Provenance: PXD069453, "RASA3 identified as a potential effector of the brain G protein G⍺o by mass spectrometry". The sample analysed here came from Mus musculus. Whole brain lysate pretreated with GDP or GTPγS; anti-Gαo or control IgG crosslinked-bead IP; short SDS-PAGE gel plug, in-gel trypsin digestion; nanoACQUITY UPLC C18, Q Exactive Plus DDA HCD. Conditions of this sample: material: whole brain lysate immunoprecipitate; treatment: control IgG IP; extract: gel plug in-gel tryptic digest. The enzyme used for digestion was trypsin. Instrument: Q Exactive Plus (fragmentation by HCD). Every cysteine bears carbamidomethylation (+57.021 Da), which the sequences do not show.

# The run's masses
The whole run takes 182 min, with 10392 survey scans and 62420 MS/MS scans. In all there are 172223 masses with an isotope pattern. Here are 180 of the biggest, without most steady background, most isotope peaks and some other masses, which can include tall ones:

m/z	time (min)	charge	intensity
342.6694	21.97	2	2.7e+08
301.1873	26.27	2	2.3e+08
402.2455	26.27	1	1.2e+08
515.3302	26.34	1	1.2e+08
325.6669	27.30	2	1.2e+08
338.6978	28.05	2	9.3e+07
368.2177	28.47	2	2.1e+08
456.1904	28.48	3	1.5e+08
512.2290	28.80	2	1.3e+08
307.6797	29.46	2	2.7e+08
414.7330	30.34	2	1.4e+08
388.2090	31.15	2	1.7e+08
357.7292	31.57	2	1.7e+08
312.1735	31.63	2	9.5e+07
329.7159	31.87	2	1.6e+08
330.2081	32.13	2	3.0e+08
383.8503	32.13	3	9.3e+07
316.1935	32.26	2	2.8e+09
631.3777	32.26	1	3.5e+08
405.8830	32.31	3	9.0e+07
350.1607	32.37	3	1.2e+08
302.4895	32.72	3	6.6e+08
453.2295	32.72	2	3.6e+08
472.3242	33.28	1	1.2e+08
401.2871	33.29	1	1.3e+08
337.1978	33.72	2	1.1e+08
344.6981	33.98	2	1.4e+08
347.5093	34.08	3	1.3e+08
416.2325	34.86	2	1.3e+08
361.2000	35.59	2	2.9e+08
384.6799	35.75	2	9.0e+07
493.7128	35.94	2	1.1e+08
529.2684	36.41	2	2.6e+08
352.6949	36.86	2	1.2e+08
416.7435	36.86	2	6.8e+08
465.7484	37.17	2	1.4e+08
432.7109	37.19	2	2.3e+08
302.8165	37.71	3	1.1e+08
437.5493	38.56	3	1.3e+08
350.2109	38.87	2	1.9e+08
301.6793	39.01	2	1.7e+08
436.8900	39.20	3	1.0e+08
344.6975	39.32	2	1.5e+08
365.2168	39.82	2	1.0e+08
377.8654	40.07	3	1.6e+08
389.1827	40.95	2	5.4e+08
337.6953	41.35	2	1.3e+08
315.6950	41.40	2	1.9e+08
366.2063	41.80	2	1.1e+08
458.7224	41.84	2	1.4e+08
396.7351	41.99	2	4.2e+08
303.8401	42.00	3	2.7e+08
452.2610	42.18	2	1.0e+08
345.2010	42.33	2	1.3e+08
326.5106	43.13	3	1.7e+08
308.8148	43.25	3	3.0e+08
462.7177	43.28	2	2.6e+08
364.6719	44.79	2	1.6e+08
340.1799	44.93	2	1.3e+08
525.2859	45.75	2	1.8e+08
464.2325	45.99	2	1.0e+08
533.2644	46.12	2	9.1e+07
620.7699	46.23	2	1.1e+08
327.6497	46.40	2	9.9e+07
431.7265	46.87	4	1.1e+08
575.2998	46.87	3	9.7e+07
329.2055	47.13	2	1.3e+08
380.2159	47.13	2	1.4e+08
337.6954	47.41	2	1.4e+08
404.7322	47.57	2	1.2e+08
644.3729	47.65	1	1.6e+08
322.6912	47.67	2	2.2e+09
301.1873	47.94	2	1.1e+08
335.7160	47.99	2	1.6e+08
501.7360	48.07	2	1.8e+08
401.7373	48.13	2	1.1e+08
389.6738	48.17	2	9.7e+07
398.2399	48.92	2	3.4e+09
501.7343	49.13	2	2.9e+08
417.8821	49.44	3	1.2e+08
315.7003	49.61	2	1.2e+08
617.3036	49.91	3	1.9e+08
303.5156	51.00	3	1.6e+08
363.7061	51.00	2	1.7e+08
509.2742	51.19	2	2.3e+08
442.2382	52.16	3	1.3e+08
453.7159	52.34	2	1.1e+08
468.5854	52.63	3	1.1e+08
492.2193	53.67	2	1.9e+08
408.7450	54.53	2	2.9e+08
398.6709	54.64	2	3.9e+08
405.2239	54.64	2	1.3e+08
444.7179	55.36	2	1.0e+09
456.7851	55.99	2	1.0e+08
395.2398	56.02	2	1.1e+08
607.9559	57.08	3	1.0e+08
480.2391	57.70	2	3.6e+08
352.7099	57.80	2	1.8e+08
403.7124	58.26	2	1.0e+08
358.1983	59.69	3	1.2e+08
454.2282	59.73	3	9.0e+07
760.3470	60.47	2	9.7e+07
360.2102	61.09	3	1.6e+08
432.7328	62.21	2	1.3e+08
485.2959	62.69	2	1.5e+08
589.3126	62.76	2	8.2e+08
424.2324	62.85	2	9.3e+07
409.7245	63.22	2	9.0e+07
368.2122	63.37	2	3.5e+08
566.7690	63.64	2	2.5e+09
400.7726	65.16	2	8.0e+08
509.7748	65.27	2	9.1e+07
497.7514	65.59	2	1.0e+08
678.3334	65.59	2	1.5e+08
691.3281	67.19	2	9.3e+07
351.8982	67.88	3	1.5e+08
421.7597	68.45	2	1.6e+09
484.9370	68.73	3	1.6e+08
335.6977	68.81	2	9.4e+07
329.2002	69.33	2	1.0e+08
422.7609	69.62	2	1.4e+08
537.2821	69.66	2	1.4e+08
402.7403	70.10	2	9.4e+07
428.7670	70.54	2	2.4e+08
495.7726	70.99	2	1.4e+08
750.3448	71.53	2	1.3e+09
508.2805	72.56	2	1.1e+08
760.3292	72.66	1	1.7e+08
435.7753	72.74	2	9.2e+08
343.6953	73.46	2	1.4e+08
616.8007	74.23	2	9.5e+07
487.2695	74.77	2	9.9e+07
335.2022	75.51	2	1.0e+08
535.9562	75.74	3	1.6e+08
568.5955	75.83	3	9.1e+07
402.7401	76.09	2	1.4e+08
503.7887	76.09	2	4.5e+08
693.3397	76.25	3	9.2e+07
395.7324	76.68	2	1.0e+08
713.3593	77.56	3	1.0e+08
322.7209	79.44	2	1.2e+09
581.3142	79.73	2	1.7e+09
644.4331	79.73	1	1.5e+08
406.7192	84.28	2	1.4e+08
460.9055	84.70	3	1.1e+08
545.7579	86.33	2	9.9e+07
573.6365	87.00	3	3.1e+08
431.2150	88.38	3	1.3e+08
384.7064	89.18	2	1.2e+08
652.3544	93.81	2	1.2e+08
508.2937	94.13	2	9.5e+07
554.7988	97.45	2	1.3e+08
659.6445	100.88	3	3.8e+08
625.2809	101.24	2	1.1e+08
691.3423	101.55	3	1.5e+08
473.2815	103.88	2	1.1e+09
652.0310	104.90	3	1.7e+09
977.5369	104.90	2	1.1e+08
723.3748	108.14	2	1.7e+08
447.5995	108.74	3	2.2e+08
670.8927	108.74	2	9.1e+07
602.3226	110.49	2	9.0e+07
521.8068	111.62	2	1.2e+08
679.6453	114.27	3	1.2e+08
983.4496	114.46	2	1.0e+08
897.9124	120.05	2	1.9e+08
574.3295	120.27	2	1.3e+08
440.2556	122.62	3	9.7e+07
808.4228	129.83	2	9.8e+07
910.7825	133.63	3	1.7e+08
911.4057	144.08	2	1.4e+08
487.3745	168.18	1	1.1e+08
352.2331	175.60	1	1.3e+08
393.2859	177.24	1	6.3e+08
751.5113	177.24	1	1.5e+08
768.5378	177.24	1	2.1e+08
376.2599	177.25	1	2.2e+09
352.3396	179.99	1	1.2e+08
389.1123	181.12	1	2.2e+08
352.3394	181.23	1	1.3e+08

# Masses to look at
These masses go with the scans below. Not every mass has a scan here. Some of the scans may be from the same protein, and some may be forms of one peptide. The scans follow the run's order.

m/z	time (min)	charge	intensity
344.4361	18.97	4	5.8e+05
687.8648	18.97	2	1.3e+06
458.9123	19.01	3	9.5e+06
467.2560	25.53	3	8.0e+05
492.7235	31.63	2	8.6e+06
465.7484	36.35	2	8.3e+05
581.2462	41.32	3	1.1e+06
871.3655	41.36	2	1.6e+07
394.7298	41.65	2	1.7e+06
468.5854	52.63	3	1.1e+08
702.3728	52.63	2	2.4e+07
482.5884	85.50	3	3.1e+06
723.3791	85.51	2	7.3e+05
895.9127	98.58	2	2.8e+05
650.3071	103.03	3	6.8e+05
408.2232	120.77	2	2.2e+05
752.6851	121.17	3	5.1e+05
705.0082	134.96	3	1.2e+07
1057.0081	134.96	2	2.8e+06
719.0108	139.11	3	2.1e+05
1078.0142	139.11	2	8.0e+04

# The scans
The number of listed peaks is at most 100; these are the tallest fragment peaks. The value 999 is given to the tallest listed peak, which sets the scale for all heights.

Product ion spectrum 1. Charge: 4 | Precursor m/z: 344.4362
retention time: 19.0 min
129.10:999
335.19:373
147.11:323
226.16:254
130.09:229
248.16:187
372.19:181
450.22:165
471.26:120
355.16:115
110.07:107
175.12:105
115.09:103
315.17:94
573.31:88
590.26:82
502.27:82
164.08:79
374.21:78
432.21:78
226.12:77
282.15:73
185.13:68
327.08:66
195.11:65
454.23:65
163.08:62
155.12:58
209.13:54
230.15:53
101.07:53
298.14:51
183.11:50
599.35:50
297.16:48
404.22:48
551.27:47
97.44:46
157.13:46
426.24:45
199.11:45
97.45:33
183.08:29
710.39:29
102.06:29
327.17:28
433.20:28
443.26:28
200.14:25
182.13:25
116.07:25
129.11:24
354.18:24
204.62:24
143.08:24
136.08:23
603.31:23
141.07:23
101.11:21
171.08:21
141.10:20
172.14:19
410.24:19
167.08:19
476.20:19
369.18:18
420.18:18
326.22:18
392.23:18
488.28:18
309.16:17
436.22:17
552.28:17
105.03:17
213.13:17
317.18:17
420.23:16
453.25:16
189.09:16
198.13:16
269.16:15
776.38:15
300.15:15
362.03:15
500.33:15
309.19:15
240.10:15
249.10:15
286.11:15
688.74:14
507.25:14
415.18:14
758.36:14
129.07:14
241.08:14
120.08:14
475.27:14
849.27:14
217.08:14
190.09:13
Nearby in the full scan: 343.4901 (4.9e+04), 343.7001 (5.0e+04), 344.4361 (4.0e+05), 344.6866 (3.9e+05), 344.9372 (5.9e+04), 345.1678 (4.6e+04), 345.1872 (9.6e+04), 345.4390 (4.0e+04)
Leading candidate: KADGVKPQTN[Deamidated]STK
Est. probability: 99%
Source protein: Calcium/calmodulin-dependent protein kinase type II subunit beta (Camk2b, P28652)
Interpreted peaks: 101.07 = immonium Q; 101.11 = a(1); 116.07 = y(2)-NH3²⁺; 129.10 = y(1)-H2O; 130.09 = y(1)-NH3; 147.11 = y(1); 171.08 = int. ST-H2O; 172.14 = a(2); 182.13 = b(2)-H2O; 183.11 = b(2)-NH3; 189.09 = int. ST; 198.13 = int. PQ-CO; 200.14 = b(2); 217.08 = int. TN[Deamidated]; 226.12 = int. PQ; 226.16 = int. KP; 230.15 = y(2)-H2O; 248.16 = y(2); 297.16 = b(3)-H2O; 298.14 = b(3)-NH3; 309.16 = int. PQT-H2O; 315.17 = b(3); 317.18 = y(3)-H2O; 327.17 = int. PQT; 335.19 = y(3); 354.18 = b(4)-H2O; 355.16 = b(4)-NH3; 372.19 = b(4); 404.22 = b(8)-NH3²⁺; 432.21 = y(4)-H2O; 443.26 = a(5); 450.22 = y(4); 453.25 = b(5)-H2O; 454.23 = b(5)-NH3; 471.26 = b(5); 502.27 = y(9)²⁺; 551.27 = y(5); 599.35 = b(6); 776.38 = y(7)

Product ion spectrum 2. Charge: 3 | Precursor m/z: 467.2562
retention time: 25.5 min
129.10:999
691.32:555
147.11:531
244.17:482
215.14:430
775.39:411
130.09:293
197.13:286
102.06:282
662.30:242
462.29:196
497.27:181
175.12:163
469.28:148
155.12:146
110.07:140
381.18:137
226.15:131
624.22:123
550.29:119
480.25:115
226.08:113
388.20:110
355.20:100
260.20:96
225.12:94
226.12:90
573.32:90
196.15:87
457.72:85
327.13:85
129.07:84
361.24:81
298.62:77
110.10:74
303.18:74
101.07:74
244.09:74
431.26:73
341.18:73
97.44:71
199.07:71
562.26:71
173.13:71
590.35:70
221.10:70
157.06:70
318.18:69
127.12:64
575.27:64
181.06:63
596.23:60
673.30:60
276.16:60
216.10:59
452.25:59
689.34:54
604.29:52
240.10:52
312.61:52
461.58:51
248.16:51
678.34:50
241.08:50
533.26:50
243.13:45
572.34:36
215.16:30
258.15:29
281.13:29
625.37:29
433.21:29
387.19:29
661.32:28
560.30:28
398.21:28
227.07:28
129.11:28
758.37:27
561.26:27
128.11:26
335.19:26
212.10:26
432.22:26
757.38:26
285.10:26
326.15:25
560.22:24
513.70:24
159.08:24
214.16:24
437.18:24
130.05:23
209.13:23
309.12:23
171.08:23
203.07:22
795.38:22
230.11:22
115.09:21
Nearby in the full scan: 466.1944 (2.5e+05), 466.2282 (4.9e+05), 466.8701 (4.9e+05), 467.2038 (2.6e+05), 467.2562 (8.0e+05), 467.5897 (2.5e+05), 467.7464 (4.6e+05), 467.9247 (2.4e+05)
Against scan 1, this peptide measures about 25.03 Da heavier. Shared peaks include scan 1's y(1), y(2) and y(3).
Leading candidate: [Delta:H(2)C(2)]-KADGVKPQTNSTK
Est. probability: 90%
Source protein: Calcium/calmodulin-dependent protein kinase type II subunit beta (Camk2b, P28652)
Interpreted peaks: 101.07 = immonium Q; 127.12 = a(1); 129.10 = y(1)-H2O; 130.09 = y(1)-NH3; 147.11 = y(1); 155.12 = b(1); 209.13 = b(2)-NH3; 225.12 = y(4)²⁺; 226.15 = b(2); 244.09 = int. ADG; 248.16 = y(2); 335.19 = y(3); 341.18 = b(3); 381.18 = b(4)-NH3; 388.20 = y(7)²⁺; 398.21 = b(4); 452.25 = y(8)²⁺; 461.58 = prec-NH3³⁺; 469.28 = a(5); 480.25 = b(5)-NH3; 497.27 = b(5); 533.26 = y(5)-NH3; 550.29 = y(5); 625.37 = b(6); 661.32 = y(6)-NH3; 678.34 = y(6); 757.38 = y(7)-H2O; 758.37 = y(7)-NH3; 775.39 = y(7)

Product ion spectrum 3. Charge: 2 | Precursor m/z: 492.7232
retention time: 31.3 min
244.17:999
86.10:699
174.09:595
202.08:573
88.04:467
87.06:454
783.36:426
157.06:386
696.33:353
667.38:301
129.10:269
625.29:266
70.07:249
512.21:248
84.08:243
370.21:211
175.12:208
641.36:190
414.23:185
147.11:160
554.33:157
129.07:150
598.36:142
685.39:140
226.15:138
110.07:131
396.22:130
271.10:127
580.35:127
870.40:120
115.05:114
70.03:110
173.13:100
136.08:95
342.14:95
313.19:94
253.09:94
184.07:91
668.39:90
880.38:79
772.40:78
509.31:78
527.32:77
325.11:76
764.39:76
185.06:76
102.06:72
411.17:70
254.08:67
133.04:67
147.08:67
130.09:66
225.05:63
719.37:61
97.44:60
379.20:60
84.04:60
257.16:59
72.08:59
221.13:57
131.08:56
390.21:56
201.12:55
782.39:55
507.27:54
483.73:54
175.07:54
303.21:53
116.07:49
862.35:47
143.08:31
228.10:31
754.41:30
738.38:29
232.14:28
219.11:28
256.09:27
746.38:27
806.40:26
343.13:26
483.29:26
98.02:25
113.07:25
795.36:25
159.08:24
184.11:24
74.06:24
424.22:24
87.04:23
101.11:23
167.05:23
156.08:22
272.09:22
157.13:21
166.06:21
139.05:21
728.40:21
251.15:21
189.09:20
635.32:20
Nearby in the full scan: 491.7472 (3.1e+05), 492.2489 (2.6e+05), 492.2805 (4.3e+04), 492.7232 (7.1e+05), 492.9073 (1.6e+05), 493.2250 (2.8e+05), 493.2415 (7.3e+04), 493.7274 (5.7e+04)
Leading candidate: NSSAITS[Phospho]PK
Est. probability: 98%
Source protein: Calcium/calmodulin-dependent protein kinase type II subunit beta (Camk2b, P28652)
Interpreted peaks: 70.07 = immonium P; 74.06 = immonium T; 84.08 = immonium K-NH3; 86.10 = immonium L/I; 87.06 = a(1); 101.11 = immonium K; 129.10 = y(1)-H2O; 130.09 = y(1)-NH3; 131.08 = int. SA-CO; 147.08 = int. SS-CO; 147.11 = y(1); 157.06 = int. SS-H2O; 159.08 = int. SA; 174.09 = a(2); 175.07 = int. SS; 184.07 = b(2)-H2O; 185.06 = b(2)-NH3; 202.08 = b(2); 226.15 = y(2)-H2O; 244.17 = y(2); 271.10 = b(3)-H2O; 272.09 = b(3)-NH3; 313.19 = y(3)-H3PO4; 342.14 = b(4)-H2O; 343.13 = b(4)-NH3; 411.17 = y(3); 414.23 = y(4)-H3PO4; 512.21 = y(4); 527.32 = y(5)-H3PO4; 598.36 = y(6)-H3PO4; 625.29 = y(5); 685.39 = y(7)-H3PO4; 696.33 = y(6); 783.36 = y(7); 870.40 = y(8)

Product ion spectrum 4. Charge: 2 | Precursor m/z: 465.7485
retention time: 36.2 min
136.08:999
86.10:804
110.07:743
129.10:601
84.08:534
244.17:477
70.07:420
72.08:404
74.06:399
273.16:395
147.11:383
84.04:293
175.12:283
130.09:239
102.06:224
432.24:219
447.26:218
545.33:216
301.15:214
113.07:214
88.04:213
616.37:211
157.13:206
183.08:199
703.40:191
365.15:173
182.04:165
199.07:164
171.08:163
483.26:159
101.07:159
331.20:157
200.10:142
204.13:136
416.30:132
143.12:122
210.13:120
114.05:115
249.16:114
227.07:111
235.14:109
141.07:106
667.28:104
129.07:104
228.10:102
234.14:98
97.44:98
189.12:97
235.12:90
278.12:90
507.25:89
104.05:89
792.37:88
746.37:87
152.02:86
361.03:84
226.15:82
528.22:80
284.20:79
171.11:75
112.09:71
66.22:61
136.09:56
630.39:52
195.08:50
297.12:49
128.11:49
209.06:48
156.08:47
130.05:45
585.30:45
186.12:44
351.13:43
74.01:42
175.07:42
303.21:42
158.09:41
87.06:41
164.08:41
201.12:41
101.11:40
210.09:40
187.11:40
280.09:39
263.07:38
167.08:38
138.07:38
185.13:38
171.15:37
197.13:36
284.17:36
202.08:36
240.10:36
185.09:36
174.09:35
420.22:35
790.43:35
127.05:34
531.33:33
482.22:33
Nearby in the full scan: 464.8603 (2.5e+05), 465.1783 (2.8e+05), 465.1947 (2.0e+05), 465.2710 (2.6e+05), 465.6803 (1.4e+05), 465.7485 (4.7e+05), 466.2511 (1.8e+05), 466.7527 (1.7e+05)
Leading candidate: [Delta:H(2)C(2)]-NSSAITSPK
Est. probability: 90%
Source protein: Calcium/calmodulin-dependent protein kinase type II subunit beta (Camk2b, P28652)
Interpreted peaks: 70.07 = immonium P; 74.06 = immonium T; 84.08 = immonium K-NH3; 86.10 = immonium L/I; 87.06 = immonium N; 101.11 = immonium K; 113.07 = a(1); 129.10 = y(1)-H2O; 130.09 = y(1)-NH3; 141.07 = b(1); 147.11 = y(1); 200.10 = a(2); 210.09 = b(2)-H2O; 226.15 = y(2)-H2O; 228.10 = b(2); 244.17 = y(2); 297.12 = b(3)-H2O; 331.20 = y(3); 432.24 = y(4); 482.22 = b(5)-NH3; 545.33 = y(5); 616.37 = y(6); 703.40 = y(7); 790.43 = y(8)

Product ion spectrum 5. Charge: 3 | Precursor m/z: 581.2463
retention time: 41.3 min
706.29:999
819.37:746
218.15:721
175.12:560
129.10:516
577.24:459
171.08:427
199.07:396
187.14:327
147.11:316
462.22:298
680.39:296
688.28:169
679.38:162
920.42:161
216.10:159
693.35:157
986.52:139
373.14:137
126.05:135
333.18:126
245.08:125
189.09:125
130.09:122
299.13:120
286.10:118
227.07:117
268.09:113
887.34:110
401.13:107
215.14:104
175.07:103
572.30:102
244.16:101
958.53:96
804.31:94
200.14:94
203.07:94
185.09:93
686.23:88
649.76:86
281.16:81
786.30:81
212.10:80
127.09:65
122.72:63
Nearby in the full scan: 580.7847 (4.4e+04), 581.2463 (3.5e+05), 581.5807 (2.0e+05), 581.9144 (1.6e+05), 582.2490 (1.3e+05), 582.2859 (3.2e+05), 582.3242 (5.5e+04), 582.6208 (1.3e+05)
Leading candidate: ESSDSTNTTIEDEDAK
Est. probability: 99%
Source protein: Calcium/calmodulin-dependent protein kinase type II subunit beta (Camk2b, P28652)
Interpreted peaks: 129.10 = y(1)-H2O; 130.09 = y(1)-NH3; 147.11 = y(1); 175.07 = int. SS; 187.14 = int. TI-CO; 189.09 = a(2); 199.07 = b(2)-H2O; 200.14 = y(2)-H2O; 203.07 = int. SD; 215.14 = int. TI; 216.10 = int. TN; 218.15 = y(2); 227.07 = int. ED-H2O; 245.08 = int. ED; 286.10 = b(3)-H2O; 333.18 = y(3); 401.13 = b(4)-H2O; 462.22 = y(4); 577.24 = y(5); 688.28 = y(6)-H2O; 706.29 = y(6); 819.37 = y(7); 920.42 = y(8)

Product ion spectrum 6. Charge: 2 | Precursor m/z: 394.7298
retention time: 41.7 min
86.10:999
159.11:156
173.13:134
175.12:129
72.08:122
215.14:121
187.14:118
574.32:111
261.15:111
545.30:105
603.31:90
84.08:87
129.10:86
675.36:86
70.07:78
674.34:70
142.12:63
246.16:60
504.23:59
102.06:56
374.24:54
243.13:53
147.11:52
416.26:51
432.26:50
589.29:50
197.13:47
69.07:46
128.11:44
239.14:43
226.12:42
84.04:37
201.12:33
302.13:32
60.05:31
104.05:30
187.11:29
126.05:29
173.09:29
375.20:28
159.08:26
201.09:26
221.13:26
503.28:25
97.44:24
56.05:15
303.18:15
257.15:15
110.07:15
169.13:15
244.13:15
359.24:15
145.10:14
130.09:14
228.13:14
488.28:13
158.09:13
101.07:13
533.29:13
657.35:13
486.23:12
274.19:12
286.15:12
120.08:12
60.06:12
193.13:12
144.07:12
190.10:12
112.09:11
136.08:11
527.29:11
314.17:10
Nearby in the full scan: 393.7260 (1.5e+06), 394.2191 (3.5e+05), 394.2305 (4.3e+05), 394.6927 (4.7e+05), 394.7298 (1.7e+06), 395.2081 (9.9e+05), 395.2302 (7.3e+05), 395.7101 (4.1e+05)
Leading candidate: ITAELNK
Est. probability: 99%
Source protein: Microtubule cross-linking factor 3 (Mtcl3, Q6NZL0)
Interpreted peaks: 84.04 = immonium E-H2O; 84.08 = immonium K-NH3; 86.10 = immonium L/I; 102.06 = immonium E; 129.10 = y(1)-H2O; 130.09 = y(1)-NH3; 145.10 = int. TA-CO; 147.11 = y(1); 173.09 = int. TA; 187.14 = a(2); 197.13 = b(2)-H2O; 201.09 = int. AE; 215.14 = b(2); 228.13 = int. LN; 243.13 = int. EL; 244.13 = y(2)-NH3; 261.15 = y(2); 314.17 = int. AEL; 374.24 = y(3); 503.28 = y(4); 574.32 = y(5); 657.35 = y(6)-H2O; 675.36 = y(6)
Another precursor seems to contribute: SVDEALR, charge 2, m/z 395.21; its peaks: 175.12 = y(1); 187.11 = b(2); 302.13 = b(3); 359.24 = y(3); 488.28 = y(4); 603.31 = y(5)

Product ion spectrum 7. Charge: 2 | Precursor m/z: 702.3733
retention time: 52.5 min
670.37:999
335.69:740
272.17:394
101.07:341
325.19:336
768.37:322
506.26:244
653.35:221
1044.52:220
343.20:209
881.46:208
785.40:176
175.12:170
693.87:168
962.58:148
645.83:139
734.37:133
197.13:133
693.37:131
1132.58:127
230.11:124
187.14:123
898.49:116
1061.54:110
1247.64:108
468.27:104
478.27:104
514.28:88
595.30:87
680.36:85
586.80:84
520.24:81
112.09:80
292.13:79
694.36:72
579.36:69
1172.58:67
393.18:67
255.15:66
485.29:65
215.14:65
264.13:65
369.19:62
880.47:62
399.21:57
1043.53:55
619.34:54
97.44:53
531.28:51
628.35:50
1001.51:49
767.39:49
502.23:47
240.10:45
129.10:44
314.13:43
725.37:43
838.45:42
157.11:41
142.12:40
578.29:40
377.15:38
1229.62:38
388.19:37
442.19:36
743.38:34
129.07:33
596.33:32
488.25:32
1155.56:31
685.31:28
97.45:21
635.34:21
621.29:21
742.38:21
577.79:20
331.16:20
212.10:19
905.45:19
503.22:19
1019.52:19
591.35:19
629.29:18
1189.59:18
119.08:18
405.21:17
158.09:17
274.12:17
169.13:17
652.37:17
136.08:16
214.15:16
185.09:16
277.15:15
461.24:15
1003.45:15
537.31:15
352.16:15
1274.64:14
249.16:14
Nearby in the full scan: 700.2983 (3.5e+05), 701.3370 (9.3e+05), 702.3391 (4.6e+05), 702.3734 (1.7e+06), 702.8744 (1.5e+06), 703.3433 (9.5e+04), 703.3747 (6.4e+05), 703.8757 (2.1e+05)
Leading candidate: LTQYIDGQGRPR
Est. probability: 99%
Source protein: Calcium/calmodulin-dependent protein kinase type II subunit beta (Camk2b, P28652) (or a close relative)
Interpreted peaks: 101.07 = immonium Q; 112.09 = immonium R-NH3; 136.08 = immonium Y; 157.11 = y(1)-H2O; 158.09 = y(1)-NH3; 175.12 = y(1); 187.14 = a(2); 197.13 = b(2)-H2O; 212.10 = int. TQ-H2O; 215.14 = b(2); 230.11 = int. TQ; 249.16 = int. YI-CO; 255.15 = y(2)-NH3; 264.13 = int. QY-CO; 272.17 = y(2); 277.15 = int. YI; 292.13 = int. QY; 325.19 = b(3)-H2O; 335.69 = y(6)²⁺; 343.20 = b(3); 393.18 = int. TQY; 399.21 = int. GQGR; 405.21 = int. QYI; 468.27 = y(4)-NH3; 478.27 = a(4); 485.29 = y(4); 488.25 = b(4)-H2O; 506.26 = b(4); 520.24 = int. QYID; 531.28 = y(9)²⁺; 586.80 = y(10)-NH3²⁺; 591.35 = a(5); 595.30 = y(10)²⁺; 596.33 = y(5)-NH3; 619.34 = b(5); 645.83 = y(11)²⁺; 653.35 = y(6)-NH3; 670.37 = y(6); 693.37 = prec-H2O²⁺; 693.87 = prec-H2O²⁺ M+1; 734.37 = b(6); 767.39 = y(7)-H2O; 768.37 = y(7)-NH3; 785.40 = y(7); 880.47 = y(8)-H2O; 881.46 = y(8)-NH3; 898.49 = y(8); 1043.53 = y(9)-H2O; 1044.52 = y(9)-NH3; 1061.54 = y(9); 1132.58 = b(10); 1172.58 = y(10)-NH3; 1229.62 = b(11)

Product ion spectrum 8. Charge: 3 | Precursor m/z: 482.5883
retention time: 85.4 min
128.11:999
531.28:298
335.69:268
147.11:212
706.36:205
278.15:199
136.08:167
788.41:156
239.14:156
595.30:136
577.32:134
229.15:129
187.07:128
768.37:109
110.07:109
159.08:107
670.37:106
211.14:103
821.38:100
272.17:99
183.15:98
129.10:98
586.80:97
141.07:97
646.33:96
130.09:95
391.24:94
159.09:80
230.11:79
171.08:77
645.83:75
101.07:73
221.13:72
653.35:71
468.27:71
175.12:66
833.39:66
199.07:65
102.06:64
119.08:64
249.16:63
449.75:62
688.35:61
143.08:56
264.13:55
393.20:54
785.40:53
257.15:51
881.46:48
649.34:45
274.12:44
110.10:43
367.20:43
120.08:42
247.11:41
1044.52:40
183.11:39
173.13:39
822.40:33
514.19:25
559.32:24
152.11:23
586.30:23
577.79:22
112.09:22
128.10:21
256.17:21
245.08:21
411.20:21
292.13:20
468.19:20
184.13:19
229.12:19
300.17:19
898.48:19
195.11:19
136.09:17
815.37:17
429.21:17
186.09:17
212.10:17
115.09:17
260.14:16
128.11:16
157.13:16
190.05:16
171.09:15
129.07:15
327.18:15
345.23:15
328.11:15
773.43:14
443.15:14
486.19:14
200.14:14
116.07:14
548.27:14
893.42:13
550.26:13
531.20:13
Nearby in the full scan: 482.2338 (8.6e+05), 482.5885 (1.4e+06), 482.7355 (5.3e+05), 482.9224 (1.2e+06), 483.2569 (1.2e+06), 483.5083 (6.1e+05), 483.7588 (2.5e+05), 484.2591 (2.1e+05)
Relative to scan 7, this peptide measures about 42.01 Da heavier. Recurring here: scan 7's y(2), y(6), y(6)²⁺, y(7), y(8), y(9)²⁺, y(10)²⁺ and y(11)²⁺. Shifted by that mass: scan 7's b(2) to 257.15, b(4) to 548.27.
Leading candidate: [Acetyl]-LTQYIDGQGRPR
Est. probability: 90%
Source protein: Calcium/calmodulin-dependent protein kinase type II subunit beta (Camk2b, P28652) (or a close relative)
Interpreted peaks: 101.07 = immonium Q; 112.09 = immonium R-NH3; 128.11 = a(1); 136.08 = immonium Y; 175.12 = y(1); 186.09 = int. GQ; 212.10 = int. TQ-H2O; 229.12 = int. ID; 229.15 = a(2); 230.11 = int. TQ; 239.14 = b(2)-H2O; 257.15 = b(2); 264.13 = int. QY-CO; 272.17 = y(2); 292.13 = int. QY; 327.18 = y(6)-NH3²⁺; 335.69 = y(6)²⁺; 367.20 = b(3)-H2O; 393.20 = y(7)²⁺; 449.75 = y(8)²⁺; 468.27 = y(4)-NH3; 531.28 = y(9)²⁺; 548.27 = b(4); 586.30 = y(10)-H2O²⁺; 586.80 = y(10)-NH3²⁺; 595.30 = y(10)²⁺; 645.83 = y(11)²⁺; 646.33 = y(11)²⁺ M+1; 653.35 = y(6)-NH3; 670.37 = y(6); 768.37 = y(7)-NH3; 785.40 = y(7); 881.46 = y(8)-NH3; 898.48 = y(8); 1044.52 = y(9)-NH3

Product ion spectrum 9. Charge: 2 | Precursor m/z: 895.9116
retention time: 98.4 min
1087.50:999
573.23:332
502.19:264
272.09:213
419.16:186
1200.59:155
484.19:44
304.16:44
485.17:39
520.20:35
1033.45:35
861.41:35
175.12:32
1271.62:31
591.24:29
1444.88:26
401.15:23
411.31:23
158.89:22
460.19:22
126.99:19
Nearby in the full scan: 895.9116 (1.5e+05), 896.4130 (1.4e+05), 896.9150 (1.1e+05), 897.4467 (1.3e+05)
Leading candidate: unidentified

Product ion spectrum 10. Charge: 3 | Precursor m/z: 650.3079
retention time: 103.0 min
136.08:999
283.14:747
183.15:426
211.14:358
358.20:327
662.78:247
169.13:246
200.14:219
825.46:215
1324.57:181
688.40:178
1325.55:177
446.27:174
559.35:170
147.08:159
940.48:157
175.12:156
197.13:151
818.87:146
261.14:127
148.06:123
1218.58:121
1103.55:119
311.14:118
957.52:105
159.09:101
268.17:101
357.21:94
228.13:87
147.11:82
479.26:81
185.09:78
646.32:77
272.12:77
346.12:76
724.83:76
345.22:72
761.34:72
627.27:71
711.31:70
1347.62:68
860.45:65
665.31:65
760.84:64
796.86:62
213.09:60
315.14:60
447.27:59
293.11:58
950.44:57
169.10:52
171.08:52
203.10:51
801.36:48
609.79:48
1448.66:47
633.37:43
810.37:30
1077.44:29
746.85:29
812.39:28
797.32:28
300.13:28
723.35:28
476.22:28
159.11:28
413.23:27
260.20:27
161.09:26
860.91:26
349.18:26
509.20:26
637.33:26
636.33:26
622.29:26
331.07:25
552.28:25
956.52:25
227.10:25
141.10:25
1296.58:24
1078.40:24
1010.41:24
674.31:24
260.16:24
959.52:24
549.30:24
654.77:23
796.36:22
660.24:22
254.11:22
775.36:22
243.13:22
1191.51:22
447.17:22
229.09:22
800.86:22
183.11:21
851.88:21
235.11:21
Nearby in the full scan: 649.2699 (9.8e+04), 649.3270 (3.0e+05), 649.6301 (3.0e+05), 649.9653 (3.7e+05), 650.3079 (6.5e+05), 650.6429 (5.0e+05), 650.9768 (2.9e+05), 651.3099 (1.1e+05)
Leading candidate: WQNVHFHCSGAPVAPLQ[Deamidated]
Est. probability: 98%
Source protein: Calcium/calmodulin-dependent protein kinase type II subunit beta (Camk2b, P28652)
Interpreted peaks: 148.06 = y(1); 159.09 = immonium W; 243.13 = y(2)-H2O; 261.14 = y(2); 315.14 = b(2); 358.20 = y(3); 627.27 = b(10)²⁺; 662.78 = b(11)²⁺; 665.31 = b(5); 711.31 = b(12)²⁺; 760.84 = b(13)²⁺; 761.34 = b(13)²⁺ M+1; 796.36 = b(14)²⁺; 812.39 = b(6); 1324.57 = b(11)

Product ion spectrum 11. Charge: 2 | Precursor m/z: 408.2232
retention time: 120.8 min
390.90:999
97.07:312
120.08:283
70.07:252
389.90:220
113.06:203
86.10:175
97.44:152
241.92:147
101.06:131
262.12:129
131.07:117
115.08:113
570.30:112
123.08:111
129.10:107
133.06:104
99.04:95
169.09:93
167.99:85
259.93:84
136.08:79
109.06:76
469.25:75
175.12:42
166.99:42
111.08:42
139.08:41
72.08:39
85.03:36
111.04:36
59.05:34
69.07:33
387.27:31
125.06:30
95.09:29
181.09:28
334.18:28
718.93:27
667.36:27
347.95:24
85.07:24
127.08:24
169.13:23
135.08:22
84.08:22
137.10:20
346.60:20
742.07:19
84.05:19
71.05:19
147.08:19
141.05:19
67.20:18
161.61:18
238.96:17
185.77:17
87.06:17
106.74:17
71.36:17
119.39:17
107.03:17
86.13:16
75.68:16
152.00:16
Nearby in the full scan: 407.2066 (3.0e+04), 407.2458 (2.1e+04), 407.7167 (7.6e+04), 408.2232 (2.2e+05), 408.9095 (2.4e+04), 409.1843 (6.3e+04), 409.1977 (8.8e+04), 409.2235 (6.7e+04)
Leading candidate: none found

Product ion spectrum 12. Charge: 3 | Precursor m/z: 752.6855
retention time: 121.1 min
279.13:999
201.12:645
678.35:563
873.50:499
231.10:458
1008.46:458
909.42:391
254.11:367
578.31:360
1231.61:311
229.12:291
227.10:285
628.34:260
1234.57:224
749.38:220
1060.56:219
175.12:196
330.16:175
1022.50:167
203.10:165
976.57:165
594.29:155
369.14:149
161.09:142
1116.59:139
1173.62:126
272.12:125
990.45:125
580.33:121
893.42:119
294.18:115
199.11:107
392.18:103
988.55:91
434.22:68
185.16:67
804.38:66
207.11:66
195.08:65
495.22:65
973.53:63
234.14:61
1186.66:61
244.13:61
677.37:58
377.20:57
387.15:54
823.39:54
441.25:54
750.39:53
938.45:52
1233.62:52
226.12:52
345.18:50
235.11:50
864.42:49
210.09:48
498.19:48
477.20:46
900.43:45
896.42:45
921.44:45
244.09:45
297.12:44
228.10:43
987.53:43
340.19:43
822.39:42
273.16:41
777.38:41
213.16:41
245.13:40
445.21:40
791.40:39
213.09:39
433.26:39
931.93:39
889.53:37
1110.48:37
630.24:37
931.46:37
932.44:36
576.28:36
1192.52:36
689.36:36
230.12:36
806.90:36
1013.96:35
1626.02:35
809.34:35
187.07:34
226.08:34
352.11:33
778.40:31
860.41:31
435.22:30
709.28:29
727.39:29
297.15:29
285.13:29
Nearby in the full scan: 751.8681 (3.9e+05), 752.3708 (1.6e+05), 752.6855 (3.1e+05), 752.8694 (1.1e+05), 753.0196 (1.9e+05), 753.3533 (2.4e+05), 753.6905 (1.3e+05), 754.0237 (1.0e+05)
Leading candidate: EVEHVLDADPELCAPFAESK
Est. probability: 99%
Source protein: RIKEN cDNA D430041D05 gene (D430041D05Rik, A0A2R8VKG2)
Interpreted peaks: 201.12 = a(2); 229.12 = b(2); 234.14 = y(2); 330.16 = a(3); 340.19 = int. PEL; 345.18 = y(3)-H2O; 434.22 = y(4); 445.21 = int. PFAE; 477.20 = b(4)-H2O; 495.22 = b(4); 576.28 = y(10)²⁺; 594.29 = b(5); 678.35 = y(6); 689.36 = b(6)-H2O; 749.38 = y(7); 804.38 = b(7)-H2O; 822.39 = b(7); 893.42 = b(8); 909.42 = y(8); 938.45 = b(17)-H2O²⁺; 990.45 = b(9)-H2O; 1008.46 = b(9); 1022.50 = y(9); 1234.57 = b(11)
Another precursor seems to contribute: DFFTAGSPGETAFR, charge 2, m/z 751.85; its peaks: 175.12 = y(1); 777.38 = y(7); 864.42 = y(8); 921.44 = y(9); 1110.48 = b(11)

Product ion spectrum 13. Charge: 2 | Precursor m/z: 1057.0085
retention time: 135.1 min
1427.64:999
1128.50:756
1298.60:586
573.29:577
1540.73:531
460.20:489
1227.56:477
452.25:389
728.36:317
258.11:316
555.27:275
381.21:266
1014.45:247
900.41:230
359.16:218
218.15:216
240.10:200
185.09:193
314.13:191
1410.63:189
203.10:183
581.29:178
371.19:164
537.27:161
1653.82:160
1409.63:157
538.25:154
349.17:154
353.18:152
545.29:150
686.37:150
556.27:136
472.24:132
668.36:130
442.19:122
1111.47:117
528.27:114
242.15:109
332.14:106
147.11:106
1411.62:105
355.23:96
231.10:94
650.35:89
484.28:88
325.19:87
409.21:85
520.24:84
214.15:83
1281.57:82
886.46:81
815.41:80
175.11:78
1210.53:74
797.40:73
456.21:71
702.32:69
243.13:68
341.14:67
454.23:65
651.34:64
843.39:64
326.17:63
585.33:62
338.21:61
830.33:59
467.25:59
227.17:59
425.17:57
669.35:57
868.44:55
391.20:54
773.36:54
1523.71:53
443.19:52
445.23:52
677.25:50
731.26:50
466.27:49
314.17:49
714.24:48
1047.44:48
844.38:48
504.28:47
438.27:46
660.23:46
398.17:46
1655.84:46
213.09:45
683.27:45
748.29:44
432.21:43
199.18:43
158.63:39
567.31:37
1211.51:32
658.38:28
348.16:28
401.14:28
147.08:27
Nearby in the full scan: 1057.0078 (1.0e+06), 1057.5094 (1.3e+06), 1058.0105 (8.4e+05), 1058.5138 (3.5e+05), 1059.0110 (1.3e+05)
Leading candidate: TTEQLIEAVNNGDFEAYAK
Est. probability: 99%
Source protein: Calcium/calmodulin-dependent protein kinase type II subunit beta (Camk2b, P28652)
Interpreted peaks: 147.11 = y(1); 175.11 = a(2); 185.09 = b(2)-H2O; 199.18 = int. LI-CO; 203.10 = b(2); 213.09 = int. TE-H2O; 214.15 = int. QL-CO; 218.15 = y(2); 227.17 = int. LI; 231.10 = int. TE; 240.10 = int. EQ-H2O; 242.15 = int. QL; 243.13 = int. IE; 258.11 = int. EQ; 314.13 = b(3)-H2O; 314.17 = int. IEA; 332.14 = b(3); 341.14 = int. TEQ-H2O; 348.16 = int. FEA; 353.18 = int. EQL-H2O; 355.23 = int. QLI; 359.16 = int. TEQ; 371.19 = int. EQL; 381.21 = y(3); 401.14 = int. NNGD; 432.21 = a(4); 442.19 = b(4)-H2O; 452.25 = y(4); 460.20 = b(4); 472.24 = int. TEQL; 545.29 = a(5); 555.27 = b(5)-H2O; 556.27 = b(5)-NH3; 573.29 = b(5); 581.29 = y(5); 658.38 = a(6); 668.36 = b(6)-H2O; 686.37 = b(6); 728.36 = y(6); 797.40 = b(7)-H2O; 815.41 = b(7); 843.39 = y(7); 868.44 = b(8)-H2O; 886.46 = b(8); 900.41 = y(8); 1014.45 = y(9); 1111.47 = y(10)-NH3; 1128.50 = y(10); 1210.53 = y(11)-NH3; 1227.56 = y(11); 1281.57 = y(12)-NH3; 1298.60 = y(12); 1409.63 = y(13)-H2O; 1410.63 = y(13)-H2O M+1; 1427.64 = y(13); 1523.71 = y(14)-NH3; 1540.73 = y(14); 1653.82 = y(15)

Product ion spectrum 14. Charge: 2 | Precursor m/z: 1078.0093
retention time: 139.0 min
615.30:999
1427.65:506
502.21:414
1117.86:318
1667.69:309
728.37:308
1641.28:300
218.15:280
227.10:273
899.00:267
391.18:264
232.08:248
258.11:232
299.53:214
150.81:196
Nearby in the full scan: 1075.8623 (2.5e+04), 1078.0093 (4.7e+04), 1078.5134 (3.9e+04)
Leading candidate: [Acetyl]-TTEQLIEAVNNGDFEAYAK
Est. probability: 40%
Could also be: something unlisted (confidence 60%)
Source protein: Calcium/calmodulin-dependent protein kinase type II subunit beta (Camk2b, P28652), if the peptide is right
Interpreted peaks: 218.15 = y(2); 227.10 = b(2)-H2O; 258.11 = int. EQ; 502.21 = b(4); 615.30 = b(5); 728.37 = b(6); 1427.65 = b(13)

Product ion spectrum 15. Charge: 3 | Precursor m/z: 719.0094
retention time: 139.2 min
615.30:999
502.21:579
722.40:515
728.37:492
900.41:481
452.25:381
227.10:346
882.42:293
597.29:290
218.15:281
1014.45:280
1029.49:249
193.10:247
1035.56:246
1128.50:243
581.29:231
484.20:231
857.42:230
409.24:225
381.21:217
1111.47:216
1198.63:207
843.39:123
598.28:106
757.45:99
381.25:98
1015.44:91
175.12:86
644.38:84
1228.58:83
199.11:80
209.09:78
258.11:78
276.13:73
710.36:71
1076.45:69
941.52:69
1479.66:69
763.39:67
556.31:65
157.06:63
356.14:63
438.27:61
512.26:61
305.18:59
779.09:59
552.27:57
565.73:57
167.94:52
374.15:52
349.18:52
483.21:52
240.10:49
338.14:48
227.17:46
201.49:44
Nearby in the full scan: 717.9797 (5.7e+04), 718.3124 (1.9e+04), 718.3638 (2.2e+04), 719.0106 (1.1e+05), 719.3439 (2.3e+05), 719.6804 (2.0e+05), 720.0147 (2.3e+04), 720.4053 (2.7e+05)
Against scan 13, the neutral mass is about 42.00 Da heavier. Recurring here: scan 13's y(2), y(3), y(4), y(5), y(7), y(8), y(9) and y(10). Moved by the same mass: that scan's b(3) to 374.15, b(4) to 502.21, b(5) to 615.30, b(6) to 728.37, b(7) to 857.42.
Leading candidate: [Acetyl]-TTEQLIEAVNNGDFEAYAK
Est. probability: 90%
Source protein: Calcium/calmodulin-dependent protein kinase type II subunit beta (Camk2b, P28652)
Interpreted peaks: 218.15 = y(2); 227.10 = b(2)-H2O; 240.10 = int. EQ-H2O; 258.11 = int. EQ; 356.14 = b(3)-H2O; 374.15 = b(3); 381.21 = y(3); 452.25 = y(4); 484.20 = b(4)-H2O; 502.21 = b(4); 581.29 = y(5); 597.29 = b(5)-H2O; 615.30 = b(5); 710.36 = b(6)-H2O; 728.37 = b(6); 843.39 = y(7); 857.42 = b(7); 900.41 = y(8); 1014.45 = y(9); 1111.47 = y(10)-NH3; 1128.50 = y(10)

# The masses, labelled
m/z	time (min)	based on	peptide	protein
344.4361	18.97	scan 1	KADGVKPQTN[Deamidated]STK	Camk2b
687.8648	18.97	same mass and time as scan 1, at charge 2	KADGVKPQTN[Deamidated]STK	Camk2b
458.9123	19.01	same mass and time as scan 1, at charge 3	KADGVKPQTN[Deamidated]STK	Camk2b
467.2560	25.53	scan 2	[Delta:H(2)C(2)]-KADGVKPQTNSTK	Camk2b
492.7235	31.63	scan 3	NSSAITS[Phospho]PK	Camk2b
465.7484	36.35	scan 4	[Delta:H(2)C(2)]-NSSAITSPK	Camk2b
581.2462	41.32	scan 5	ESSDSTNTTIEDEDAK	Camk2b
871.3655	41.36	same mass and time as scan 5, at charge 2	ESSDSTNTTIEDEDAK	Camk2b
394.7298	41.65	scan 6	ITAELNK	Mtcl3
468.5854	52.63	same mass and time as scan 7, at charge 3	LTQYIDGQGRPR	Camk2b (or a close relative)
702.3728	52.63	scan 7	LTQYIDGQGRPR	Camk2b (or a close relative)
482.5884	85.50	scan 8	[Acetyl]-LTQYIDGQGRPR	Camk2b (or a close relative)
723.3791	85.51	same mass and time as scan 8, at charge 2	[Acetyl]-LTQYIDGQGRPR	Camk2b (or a close relative)
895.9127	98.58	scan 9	not assigned	-
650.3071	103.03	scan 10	WQNVHFHCSGAPVAPLQ[Deamidated]	Camk2b
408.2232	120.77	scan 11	not assigned	-
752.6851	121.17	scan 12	EVEHVLDADPELCAPFAESK	RIKEN cDNA D430041D05 gene (A0A2R8VKG2)
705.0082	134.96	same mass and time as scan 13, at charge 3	TTEQLIEAVNNGDFEAYAK	Camk2b
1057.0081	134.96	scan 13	TTEQLIEAVNNGDFEAYAK	Camk2b
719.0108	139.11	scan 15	[Acetyl]-TTEQLIEAVNNGDFEAYAK	Camk2b
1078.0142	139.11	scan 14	[Acetyl]-TTEQLIEAVNNGDFEAYAK (only a guess)	Camk2b, if the peptide is right

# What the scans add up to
- Scans 1, 2, 3, 4, 5, 7, 8, 10, 13 and 15: 6 peptides of Calcium/calmodulin-dependent protein kinase type II subunit beta (Camk2b, P28652). These scans cover residues 348-369, 393-408, 417-435, 498-509 and 526-542 of its 542 residues. 1 of the peptides could also come from a close relative. Scan 14 may belong here too.